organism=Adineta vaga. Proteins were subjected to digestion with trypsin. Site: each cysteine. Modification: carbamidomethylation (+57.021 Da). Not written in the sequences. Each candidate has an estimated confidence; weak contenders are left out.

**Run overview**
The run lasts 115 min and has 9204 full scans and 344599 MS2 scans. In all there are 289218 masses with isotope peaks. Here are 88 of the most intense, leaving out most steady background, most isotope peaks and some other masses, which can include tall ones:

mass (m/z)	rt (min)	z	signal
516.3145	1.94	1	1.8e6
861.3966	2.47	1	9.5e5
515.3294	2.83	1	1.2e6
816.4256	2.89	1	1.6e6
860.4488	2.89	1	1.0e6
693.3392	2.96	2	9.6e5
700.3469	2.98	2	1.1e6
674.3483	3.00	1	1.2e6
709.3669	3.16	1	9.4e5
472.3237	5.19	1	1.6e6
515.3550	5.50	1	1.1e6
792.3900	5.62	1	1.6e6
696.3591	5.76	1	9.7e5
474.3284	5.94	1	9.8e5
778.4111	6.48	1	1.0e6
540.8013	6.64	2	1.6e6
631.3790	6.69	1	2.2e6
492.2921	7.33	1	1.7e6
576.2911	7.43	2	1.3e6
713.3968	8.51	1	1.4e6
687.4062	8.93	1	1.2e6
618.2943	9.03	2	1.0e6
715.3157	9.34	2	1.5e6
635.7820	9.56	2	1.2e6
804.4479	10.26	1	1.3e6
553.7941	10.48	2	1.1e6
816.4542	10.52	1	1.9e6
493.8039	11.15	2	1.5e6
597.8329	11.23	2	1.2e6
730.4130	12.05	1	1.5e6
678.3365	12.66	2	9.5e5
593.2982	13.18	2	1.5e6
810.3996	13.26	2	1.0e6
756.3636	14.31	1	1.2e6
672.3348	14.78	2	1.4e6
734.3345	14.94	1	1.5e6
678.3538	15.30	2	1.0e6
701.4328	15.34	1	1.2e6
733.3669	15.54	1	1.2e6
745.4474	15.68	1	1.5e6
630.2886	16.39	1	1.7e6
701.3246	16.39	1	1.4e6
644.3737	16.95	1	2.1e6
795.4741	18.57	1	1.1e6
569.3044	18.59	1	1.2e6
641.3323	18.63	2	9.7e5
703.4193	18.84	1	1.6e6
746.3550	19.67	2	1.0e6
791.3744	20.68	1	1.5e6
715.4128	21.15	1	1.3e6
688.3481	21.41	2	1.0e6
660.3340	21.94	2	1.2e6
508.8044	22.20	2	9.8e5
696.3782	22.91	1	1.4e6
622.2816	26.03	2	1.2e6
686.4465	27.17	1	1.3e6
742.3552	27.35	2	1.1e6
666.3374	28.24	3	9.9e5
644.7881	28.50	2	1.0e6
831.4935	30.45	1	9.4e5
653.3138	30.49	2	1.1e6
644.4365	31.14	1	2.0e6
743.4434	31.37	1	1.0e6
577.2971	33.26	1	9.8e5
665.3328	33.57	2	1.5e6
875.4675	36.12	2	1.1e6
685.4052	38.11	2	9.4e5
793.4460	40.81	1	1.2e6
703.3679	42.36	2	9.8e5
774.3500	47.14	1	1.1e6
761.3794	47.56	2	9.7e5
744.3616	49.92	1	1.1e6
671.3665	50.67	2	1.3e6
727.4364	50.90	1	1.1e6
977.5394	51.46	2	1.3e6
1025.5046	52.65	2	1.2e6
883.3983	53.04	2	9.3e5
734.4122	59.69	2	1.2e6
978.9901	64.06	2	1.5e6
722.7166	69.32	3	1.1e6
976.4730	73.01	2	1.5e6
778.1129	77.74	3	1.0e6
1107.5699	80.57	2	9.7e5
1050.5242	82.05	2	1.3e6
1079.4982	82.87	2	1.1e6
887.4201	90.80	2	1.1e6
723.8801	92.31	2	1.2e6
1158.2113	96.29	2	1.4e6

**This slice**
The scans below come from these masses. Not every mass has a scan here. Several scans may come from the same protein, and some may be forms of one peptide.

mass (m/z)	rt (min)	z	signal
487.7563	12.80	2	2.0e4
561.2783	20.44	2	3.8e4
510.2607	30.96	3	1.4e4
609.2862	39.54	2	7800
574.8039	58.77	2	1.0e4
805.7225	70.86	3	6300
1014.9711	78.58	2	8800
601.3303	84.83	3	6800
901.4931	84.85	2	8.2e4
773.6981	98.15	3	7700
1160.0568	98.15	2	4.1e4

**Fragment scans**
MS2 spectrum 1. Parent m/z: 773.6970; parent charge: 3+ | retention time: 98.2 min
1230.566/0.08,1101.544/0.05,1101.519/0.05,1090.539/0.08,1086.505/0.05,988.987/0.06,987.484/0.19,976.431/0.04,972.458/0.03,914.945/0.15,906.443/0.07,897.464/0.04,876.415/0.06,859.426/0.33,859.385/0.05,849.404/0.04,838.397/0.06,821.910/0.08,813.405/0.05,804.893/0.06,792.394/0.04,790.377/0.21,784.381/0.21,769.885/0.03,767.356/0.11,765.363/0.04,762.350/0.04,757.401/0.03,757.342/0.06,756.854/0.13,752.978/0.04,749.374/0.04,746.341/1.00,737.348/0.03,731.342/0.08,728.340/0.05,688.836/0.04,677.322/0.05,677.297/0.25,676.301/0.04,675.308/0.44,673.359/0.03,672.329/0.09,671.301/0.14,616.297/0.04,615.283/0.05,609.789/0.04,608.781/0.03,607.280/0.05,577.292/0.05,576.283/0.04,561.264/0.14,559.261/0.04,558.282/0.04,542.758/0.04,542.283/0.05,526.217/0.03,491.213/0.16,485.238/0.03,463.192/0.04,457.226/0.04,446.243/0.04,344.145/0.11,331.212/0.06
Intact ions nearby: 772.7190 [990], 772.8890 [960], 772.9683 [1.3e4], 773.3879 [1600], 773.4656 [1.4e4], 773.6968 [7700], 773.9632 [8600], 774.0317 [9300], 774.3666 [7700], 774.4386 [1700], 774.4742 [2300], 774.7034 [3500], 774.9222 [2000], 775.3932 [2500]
Fragment ions:
- 331.21: y3
- 344.15: b3
- 446.24: y4
- 485.24: y9-18^2+
- 491.21: b4
- 542.76: y10-17^2+
- 561.26: y5
- 576.28: internal EFWL
- 607.28: y11-17^2+
- 672.33: y12^2+
- 675.31: y6
- 677.30: b5
- 728.34: y7-18
- 746.34: y7
- 756.85: y14-17^2+
- 765.36: y14^2+
- 790.38: b6
- 813.41: y15-17^2+
- 821.91: y15^2+
- 859.43: y8
- 906.44: y16-17^2+
- 914.95: y16^2+
- 976.43: b8
- 987.48: y9
- 1101.52: y10
- 1230.57: y11
Best match: DVEFWLGEIENQLANDDVGR
Estimated probability: 99%
Other candidates: -
Source protein: Spectrin alpha chain (EDS130_LOCUS7387, A0A813WB21, Adineta ricciae)

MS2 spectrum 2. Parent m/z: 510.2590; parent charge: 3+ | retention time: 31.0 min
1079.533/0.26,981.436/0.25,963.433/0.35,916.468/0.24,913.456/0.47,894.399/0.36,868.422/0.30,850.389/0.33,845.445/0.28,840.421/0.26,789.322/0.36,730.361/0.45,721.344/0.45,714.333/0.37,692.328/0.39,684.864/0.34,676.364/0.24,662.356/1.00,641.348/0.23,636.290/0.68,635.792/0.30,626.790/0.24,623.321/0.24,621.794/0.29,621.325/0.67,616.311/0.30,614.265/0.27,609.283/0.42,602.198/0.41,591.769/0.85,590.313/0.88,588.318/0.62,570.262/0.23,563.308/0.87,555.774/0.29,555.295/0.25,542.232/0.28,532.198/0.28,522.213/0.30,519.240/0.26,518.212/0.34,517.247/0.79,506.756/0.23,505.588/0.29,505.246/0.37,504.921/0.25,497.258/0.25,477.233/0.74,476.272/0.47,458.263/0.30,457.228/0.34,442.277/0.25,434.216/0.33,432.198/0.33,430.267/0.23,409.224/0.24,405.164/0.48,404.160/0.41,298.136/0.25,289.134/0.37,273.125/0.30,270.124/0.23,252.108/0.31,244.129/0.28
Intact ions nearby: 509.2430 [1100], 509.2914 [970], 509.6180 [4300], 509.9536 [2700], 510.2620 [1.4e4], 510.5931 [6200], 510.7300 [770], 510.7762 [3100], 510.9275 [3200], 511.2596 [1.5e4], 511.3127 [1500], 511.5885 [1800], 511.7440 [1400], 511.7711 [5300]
Fragment ions:
- 289.13: b2
- 404.16: b3
- 434.22: b7^2+
- 457.23: y7^2+
- 458.26: y4-18
- 476.27: y4
- 506.76: y8^2+
- 517.25: b4
- 563.31: y9^2+
- 588.32: a5
- 591.77: b9^2+
- 616.31: b5
- 662.36: y5
- 676.36: y11-17^2+
- 684.86: y11^2+
- 730.36: b6
- 850.39: b7-17
- 913.46: y7
Best match: CKDLVNHWESLK
Estimated probability: 99%
Other candidates: -
Source protein: Spectrin alpha chain (EDS130_LOCUS7387, A0A813WB21, Adineta ricciae)

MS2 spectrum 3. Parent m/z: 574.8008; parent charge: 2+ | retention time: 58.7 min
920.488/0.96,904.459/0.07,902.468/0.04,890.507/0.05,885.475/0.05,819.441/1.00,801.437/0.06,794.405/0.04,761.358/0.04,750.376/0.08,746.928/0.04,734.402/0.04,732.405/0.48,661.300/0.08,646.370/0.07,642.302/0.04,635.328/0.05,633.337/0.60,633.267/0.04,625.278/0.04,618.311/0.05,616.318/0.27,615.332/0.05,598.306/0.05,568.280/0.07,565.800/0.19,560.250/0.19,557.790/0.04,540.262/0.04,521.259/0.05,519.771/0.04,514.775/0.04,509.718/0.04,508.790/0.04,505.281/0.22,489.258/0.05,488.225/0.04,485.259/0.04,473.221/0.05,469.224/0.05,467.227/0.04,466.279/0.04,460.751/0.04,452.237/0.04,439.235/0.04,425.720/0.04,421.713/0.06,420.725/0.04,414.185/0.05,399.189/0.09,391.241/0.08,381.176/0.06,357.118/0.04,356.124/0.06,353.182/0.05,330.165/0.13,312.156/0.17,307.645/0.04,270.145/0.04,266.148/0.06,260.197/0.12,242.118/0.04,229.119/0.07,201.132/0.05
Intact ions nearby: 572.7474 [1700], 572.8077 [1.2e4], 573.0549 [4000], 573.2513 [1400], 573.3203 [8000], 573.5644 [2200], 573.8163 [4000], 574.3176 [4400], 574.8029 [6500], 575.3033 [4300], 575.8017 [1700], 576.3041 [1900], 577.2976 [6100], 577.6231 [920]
Fragment ions:
- 229.12: b2
- 260.20: y2
- 312.16: b3-18
- 330.17: b3
- 391.24: y3
- 399.19: b4-18
- 452.24: y8-17^2+
- 460.75: y8^2+
- 473.22: internal VQNM
- 505.28: y4
- 565.80: prec-18^2+
- 616.32: y5-17
- 633.34: y5
- 732.41: y6
- 801.44: y7-18
- 819.44: y7
- 902.47: y8-18
- 920.49: y8
Best match: DLTSVQNMLK
Estimated probability: 99%
Other candidates: -
Source protein: Spectrin alpha chain (EDS130_LOCUS7387, A0A813WB21, Adineta ricciae)

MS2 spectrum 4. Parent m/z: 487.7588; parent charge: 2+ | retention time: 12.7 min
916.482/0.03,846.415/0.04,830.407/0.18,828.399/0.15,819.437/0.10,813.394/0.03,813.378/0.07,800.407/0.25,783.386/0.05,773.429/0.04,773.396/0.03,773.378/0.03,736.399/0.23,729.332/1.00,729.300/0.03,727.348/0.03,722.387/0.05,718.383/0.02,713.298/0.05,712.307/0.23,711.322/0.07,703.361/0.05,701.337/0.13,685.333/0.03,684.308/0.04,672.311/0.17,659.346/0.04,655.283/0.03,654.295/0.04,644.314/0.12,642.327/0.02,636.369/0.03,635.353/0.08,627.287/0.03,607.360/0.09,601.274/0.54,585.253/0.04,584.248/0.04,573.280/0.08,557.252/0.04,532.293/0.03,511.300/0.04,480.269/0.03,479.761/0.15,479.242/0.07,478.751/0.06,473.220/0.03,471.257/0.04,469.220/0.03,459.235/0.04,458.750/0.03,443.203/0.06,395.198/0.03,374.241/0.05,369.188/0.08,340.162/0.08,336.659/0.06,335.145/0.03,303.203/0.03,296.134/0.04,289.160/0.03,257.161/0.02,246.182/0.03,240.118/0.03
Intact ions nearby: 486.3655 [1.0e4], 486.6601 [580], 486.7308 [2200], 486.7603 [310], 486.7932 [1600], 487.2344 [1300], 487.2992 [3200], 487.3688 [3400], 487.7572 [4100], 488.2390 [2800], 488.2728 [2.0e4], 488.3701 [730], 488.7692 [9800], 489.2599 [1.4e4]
Fragment ions: -
Best match: no confident match

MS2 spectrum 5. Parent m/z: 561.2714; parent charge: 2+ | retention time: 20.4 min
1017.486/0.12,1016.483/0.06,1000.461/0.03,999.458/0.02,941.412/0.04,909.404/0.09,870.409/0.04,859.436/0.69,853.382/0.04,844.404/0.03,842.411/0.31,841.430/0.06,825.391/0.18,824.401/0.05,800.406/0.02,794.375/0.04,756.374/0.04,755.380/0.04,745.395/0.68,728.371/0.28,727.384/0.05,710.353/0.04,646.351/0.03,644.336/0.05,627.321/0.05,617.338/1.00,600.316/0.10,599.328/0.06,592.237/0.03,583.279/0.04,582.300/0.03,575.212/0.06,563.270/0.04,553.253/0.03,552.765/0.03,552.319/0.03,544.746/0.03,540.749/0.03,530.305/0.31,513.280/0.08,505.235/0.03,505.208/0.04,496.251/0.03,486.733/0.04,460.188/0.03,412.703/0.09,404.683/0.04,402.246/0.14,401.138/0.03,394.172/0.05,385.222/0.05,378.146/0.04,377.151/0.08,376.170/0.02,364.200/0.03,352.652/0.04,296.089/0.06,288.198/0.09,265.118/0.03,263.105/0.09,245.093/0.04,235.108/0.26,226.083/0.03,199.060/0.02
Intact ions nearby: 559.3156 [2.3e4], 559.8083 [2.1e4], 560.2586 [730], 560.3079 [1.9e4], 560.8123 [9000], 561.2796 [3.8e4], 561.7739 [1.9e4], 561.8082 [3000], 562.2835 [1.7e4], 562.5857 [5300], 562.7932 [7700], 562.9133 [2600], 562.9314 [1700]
Fragment ions:
- 235.11: a2
- 245.09: b2-18
- 263.11: b2
- 288.20: y2
- 364.20: y6-18^2+
- 377.15: b3
- 385.22: y3-17
- 402.25: y3
- 505.21: b4
- 513.28: y4-17
- 530.31: y4
- 552.77: prec-17^2+
- 575.21: b5-17
- 592.24: b5
- 599.33: y5-18
- 600.32: y5-17
- 617.34: y5
- 727.38: y6-18
- 728.37: y6-17
- 745.40: y6
- 841.43: y7-18
- 842.41: y7-17
- 859.44: y7
Best match: DFNQSQNLR
Estimated probability: 99%
Other candidates: -
Source protein: Spectrin alpha chain (EDS130_LOCUS7387, A0A813WB21, Adineta ricciae)

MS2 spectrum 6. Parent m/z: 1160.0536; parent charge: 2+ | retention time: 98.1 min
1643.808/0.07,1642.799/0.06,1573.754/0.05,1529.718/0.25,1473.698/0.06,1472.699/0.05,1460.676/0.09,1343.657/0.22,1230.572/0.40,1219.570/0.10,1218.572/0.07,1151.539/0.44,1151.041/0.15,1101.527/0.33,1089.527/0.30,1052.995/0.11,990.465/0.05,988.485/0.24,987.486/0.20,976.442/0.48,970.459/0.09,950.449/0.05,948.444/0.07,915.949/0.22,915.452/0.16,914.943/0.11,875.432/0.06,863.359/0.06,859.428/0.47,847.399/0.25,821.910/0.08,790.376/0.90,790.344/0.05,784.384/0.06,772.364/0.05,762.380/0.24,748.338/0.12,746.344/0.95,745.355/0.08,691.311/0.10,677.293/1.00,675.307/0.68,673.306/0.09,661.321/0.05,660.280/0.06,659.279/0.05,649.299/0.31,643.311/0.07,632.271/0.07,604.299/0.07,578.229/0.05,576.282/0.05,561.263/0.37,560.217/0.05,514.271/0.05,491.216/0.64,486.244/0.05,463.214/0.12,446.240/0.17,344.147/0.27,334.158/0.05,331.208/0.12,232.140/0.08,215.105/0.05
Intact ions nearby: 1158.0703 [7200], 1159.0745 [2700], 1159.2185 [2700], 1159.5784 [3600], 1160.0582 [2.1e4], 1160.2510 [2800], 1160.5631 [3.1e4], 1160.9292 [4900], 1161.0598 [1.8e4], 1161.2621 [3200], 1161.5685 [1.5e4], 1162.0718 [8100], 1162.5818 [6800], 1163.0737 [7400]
Same neutral mass as scan 1, at another charge and at about the same time. The peaks in common include scan 1's y6, y7, y8, y9, y10, y11, y15^2+ and y16^2+.
Fragment ions:
- 215.11: b2
- 232.14: y2
- 331.21: y3
- 334.16: internal FW
- 344.15: b3
- 446.24: y4
- 491.22: b4
- 561.26: y5
- 576.28: internal EFWL
- 649.30: a5
- 659.28: b5-18
- 675.31: y6
- 677.29: b5
- 746.34: y7
- 762.38: a6
- 772.36: b6-18
- 790.38: b6
- 821.91: y15^2+
- 847.40: b7
- 859.43: y8
- 914.94: y16^2+
- 915.45: y16^2+ 13C
- 915.95: y16^2+ 13C2
- 948.44: a8
- 970.46: y9-17
- 976.44: b8
- 987.49: y9
- 988.49: y17^2+
- 1053.00: y18^2+
- 1089.53: b9
- 1101.53: y10
- 1151.04: prec-18^2+
- 1151.54: prec-17^2+
- 1218.57: b10
- 1219.57: b10 13C
- 1230.57: y11
- 1343.66: y12
- 1460.68: b12
- 1472.70: y13
- 1473.70: y13 13C
- 1529.72: y14
- 1573.75: b13
- 1642.80: y15
- 1643.81: y15 13C
Best match: DVEFWLGEIENQLANDDVGR
Estimated probability: 99%
Other candidates: -
Source protein: Spectrin alpha chain (EDS130_LOCUS7387, A0A813WB21, Adineta ricciae)

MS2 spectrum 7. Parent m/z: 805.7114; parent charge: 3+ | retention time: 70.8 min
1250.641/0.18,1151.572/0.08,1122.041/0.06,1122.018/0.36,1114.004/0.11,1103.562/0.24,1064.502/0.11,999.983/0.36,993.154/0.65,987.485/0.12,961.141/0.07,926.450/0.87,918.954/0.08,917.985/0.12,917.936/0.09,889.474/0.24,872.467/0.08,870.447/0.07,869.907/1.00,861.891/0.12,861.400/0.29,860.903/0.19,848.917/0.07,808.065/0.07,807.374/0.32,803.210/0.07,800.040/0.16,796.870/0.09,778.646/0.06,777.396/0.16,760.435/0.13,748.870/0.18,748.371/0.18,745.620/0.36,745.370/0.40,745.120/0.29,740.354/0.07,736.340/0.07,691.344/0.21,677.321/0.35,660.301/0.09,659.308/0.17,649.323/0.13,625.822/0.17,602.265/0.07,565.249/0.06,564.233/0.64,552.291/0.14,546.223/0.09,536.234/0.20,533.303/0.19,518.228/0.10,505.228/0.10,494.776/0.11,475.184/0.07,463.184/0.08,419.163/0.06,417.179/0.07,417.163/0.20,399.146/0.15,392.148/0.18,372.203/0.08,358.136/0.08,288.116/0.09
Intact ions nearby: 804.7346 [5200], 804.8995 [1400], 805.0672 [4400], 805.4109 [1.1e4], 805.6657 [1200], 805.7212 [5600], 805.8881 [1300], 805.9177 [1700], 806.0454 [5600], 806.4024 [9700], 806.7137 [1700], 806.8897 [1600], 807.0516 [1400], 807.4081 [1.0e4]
Fragment ions:
- 288.12: b3
- 358.14: internal ENN
- 372.20: y6-17^2+
- 392.15: internal DEF
- 399.15: b4-18
- 417.16: b4
- 463.18: internal ADEF
- 494.78: y8^2+
- 505.23: internal DEFI
- 533.30: y4
- 536.23: a5
- 546.22: b5-18
- 552.29: y9^2+
- 564.23: b5
- 625.82: y10^2+
- 649.32: a6
- 659.31: b6-18
- 677.32: b6
- 691.34: y11^2+
- 748.37: y12^2+
- 748.87: y12^2+ 13C
- 760.44: y6
- 796.87: y13-17^2+
- 800.04: prec-17^3+
- 860.90: y14-18^2+
- 861.40: y14-17^2+
- 869.91: y14^2+
- 889.47: y7
- 917.94: y15-17^2+
- 926.45: y15^2+
- 999.98: y16^2+
- 1064.50: y17^2+
- 1103.56: y9
- 1122.02: y18^2+
- 1250.64: y10
Best match: TADEFIENNMFDVENIKETR
Estimated probability: 99%
Other candidates: -
Source protein: Spectrin alpha chain (EDS130_LOCUS7387, A0A813WB21, Adineta ricciae)

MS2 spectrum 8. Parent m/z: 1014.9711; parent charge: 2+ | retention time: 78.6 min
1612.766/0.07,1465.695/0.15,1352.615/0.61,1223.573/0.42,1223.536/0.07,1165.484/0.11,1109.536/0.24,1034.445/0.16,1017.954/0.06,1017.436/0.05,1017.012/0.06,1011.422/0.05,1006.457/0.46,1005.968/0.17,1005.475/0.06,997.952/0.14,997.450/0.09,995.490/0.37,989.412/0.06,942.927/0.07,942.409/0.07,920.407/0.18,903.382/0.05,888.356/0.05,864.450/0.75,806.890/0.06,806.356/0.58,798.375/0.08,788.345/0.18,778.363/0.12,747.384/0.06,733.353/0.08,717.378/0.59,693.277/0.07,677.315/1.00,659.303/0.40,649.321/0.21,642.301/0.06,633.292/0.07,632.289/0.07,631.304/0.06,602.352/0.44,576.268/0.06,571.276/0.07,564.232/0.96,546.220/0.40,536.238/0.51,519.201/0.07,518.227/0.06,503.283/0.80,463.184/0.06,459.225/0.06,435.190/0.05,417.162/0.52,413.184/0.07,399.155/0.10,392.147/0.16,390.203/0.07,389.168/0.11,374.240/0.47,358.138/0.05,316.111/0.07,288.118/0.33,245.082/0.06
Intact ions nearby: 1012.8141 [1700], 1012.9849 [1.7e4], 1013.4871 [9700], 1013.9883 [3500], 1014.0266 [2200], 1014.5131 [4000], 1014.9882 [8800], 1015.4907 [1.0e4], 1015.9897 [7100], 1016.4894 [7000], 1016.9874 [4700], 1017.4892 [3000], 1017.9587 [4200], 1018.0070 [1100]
Compared with scan 7, the neutral mass is about 386.18 Da lighter. The peaks in common include scan 7's b3, b4, b5 and b6. Moved by the same mass, divided by the ion's charge: that scan's y6 to 374.24 (y3 here), y7 to 503.28 (y4 here), y9 to 717.38 (y6 here), y10 to 864.45 (y7 here), y15^2+ to 733.35 (y12^2+ here).
Fragment ions:
- 288.12: b3
- 358.14: internal ENN
- 374.24: y3
- 389.17: a4
- 390.20: internal EFI
- 392.15: internal DEF
- 399.16: b4-18
- 417.16: b4
- 463.18: internal ADEF
- 503.28: y4
- 536.24: a5
- 546.22: b5-18
- 564.23: b5
- 602.35: y5
- 649.32: a6
- 659.30: b6-18
- 677.32: b6
- 717.38: y6
- 733.35: y12^2+
- 778.36: a7
- 788.35: b7-18
- 798.38: y13-17^2+
- 806.36: b7
- 806.89: y13^2+
- 864.45: y7
- 903.38: b8-17
- 920.41: b8
- 995.49: y8
- 1005.97: prec-18^2+
- 1006.46: prec-17^2+
- 1034.45: b9
- 1109.54: y9
- 1165.48: b10
- 1223.57: y10
- 1352.62: y11
- 1465.70: y12
- 1612.77: y13
Best match: TADEFIENNMFDVENIK
Estimated probability: 99%
Other candidates: -
Source protein: Spectrin alpha chain (EDS130_LOCUS7387, A0A813WB21, Adineta ricciae)

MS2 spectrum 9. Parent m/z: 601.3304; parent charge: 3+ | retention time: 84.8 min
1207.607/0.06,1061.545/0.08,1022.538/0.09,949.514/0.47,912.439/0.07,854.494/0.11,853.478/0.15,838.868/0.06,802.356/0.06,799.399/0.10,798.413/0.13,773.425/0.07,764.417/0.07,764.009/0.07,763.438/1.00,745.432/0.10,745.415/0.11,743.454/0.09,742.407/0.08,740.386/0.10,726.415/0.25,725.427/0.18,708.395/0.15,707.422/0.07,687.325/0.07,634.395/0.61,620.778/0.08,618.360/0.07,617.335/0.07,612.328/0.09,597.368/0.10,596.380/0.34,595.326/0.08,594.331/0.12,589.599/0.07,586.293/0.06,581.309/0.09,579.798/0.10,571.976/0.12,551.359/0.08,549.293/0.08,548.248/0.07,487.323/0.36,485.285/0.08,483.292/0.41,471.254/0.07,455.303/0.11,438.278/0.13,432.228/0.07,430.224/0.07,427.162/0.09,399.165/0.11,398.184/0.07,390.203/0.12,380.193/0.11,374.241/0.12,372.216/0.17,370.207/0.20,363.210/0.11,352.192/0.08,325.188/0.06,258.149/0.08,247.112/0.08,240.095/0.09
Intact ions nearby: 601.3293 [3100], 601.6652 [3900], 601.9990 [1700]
Fragment ions:
- 258.15: y2-17
- 370.21: b3
- 374.24: y3
- 390.20: internal EFL
- 483.29: b4
- 487.32: y4
- 595.33: prec-18^3+
- 596.38: b5
- 634.40: y5
- 708.40: b6-17
- 725.43: b6
- 745.43: y6-18
- 763.44: y6
- 853.48: b7
- 949.51: y7
- 1022.54: b8-17
Best match: LQQIIEQWEFLVQK
Estimated probability: 99%
Other candidates: -
Source protein: Spectrin alpha chain (EDS130_LOCUS7387, A0A813WB21, Adineta ricciae)

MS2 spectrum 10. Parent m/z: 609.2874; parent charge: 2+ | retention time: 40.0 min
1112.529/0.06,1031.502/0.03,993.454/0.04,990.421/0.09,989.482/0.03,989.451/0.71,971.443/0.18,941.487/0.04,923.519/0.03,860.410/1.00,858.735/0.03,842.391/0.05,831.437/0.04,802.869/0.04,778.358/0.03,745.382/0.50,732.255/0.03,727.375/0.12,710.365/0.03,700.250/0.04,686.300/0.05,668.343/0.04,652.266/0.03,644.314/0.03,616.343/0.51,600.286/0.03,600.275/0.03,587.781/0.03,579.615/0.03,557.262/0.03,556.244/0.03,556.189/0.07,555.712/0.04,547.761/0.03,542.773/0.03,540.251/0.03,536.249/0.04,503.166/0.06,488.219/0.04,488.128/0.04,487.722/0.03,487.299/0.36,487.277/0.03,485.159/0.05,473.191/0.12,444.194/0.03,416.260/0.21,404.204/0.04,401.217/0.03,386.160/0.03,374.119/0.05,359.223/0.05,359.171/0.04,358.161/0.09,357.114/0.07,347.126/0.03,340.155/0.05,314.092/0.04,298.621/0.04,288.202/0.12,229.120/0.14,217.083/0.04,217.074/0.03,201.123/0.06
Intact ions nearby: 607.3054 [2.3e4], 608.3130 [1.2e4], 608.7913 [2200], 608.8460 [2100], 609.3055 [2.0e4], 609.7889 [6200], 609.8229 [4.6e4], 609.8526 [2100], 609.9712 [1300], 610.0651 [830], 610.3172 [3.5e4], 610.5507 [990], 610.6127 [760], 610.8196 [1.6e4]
Fragment ions:
- 201.12: a2
- 229.12: b2
- 288.20: y2
- 340.16: b3-18
- 358.16: b3
- 374.12: internal EDE
- 416.26: y3
- 473.19: b4
- 487.30: y4
- 503.17: internal EDEE
- 542.77: y9-18^2+
- 600.29: prec-18^2+
- 616.34: y5
- 727.38: y6-18
- 745.38: y6
- 842.39: y7-18
- 860.41: y7
- 971.44: y8-18
- 989.45: y8
Best match: DLEDEEAQIR
Estimated probability: 99%
Other candidates: -
Source protein: Spectrin alpha chain (EDS130_LOCUS7387, A0A813WB21, Adineta ricciae)

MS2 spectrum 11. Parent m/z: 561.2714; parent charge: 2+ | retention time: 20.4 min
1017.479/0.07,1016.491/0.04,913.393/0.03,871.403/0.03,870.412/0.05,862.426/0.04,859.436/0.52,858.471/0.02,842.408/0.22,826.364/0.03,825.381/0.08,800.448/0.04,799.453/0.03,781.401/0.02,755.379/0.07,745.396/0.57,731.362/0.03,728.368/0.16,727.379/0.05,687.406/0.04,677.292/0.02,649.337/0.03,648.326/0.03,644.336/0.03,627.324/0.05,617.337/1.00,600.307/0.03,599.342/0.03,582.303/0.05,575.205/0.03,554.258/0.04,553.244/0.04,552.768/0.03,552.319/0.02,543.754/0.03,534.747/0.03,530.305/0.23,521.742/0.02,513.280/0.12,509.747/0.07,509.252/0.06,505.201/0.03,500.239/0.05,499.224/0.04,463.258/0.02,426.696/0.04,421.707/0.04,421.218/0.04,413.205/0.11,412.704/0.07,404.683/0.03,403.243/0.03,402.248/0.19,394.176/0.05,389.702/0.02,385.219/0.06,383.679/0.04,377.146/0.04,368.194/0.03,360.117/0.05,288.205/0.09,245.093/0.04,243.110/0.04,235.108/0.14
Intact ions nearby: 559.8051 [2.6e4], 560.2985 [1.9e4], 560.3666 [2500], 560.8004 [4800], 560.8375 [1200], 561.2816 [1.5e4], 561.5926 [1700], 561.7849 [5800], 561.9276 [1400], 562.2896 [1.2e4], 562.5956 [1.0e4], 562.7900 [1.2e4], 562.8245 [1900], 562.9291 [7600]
The same precursor as scan 5 and at about the same time. Shared peaks include that scan's b3, b4, y2, y3, y4, y5, y6 and y7.
Fragment ions:
- 235.11: a2
- 243.11: internal NQ
- 245.09: b2-18
- 288.21: y2
- 360.12: b3-17
- 377.15: b3
- 385.22: y3-17
- 402.25: y3
- 421.22: y7-18^2+
- 421.71: y7-17^2+
- 505.20: b4
- 513.28: y4-17
- 530.31: y4
- 575.21: b5-17
- 600.31: y5-17
- 617.34: y5
- 727.38: y6-18
- 728.37: y6-17
- 745.40: y6
- 842.41: y7-17
- 859.44: y7
Best match: DFNQSQNLR
Estimated probability: 99%
Other candidates: -
Source protein: Spectrin alpha chain (EDS130_LOCUS7387, A0A813WB21, Adineta ricciae)

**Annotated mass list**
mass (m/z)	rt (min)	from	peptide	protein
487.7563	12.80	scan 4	no label	-
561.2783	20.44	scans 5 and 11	DFNQSQNLR	Spectrin alpha chain (A0A813WB21)
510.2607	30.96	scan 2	CKDLVNHWESLK	Spectrin alpha chain (A0A813WB21)
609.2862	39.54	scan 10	DLEDEEAQIR	Spectrin alpha chain (A0A813WB21)
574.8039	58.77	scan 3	DLTSVQNMLK	Spectrin alpha chain (A0A813WB21)
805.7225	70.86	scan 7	TADEFIENNMFDVENIKETR	Spectrin alpha chain (A0A813WB21)
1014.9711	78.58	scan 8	TADEFIENNMFDVENIK	Spectrin alpha chain (A0A813WB21)
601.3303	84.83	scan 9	LQQIIEQWEFLVQK	Spectrin alpha chain (A0A813WB21)
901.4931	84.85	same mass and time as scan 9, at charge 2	LQQIIEQWEFLVQK	Spectrin alpha chain (A0A813WB21)
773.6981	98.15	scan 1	DVEFWLGEIENQLANDDVGR	Spectrin alpha chain (A0A813WB21)
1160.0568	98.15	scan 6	DVEFWLGEIENQLANDDVGR	Spectrin alpha chain (A0A813WB21)

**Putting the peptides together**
- Scans 1, 2, 3, 5, 6, 7, 8, 9, 10 and 11: 8 peptides of Spectrin alpha chain (EDS130_LOCUS7387, A0A813WB21, Adineta ricciae). These scans cover residues 1489-1502, 1525-1554, 1576-1595, 1628-1637, 1651-1659 and 1699-1710 of its 2350 residues.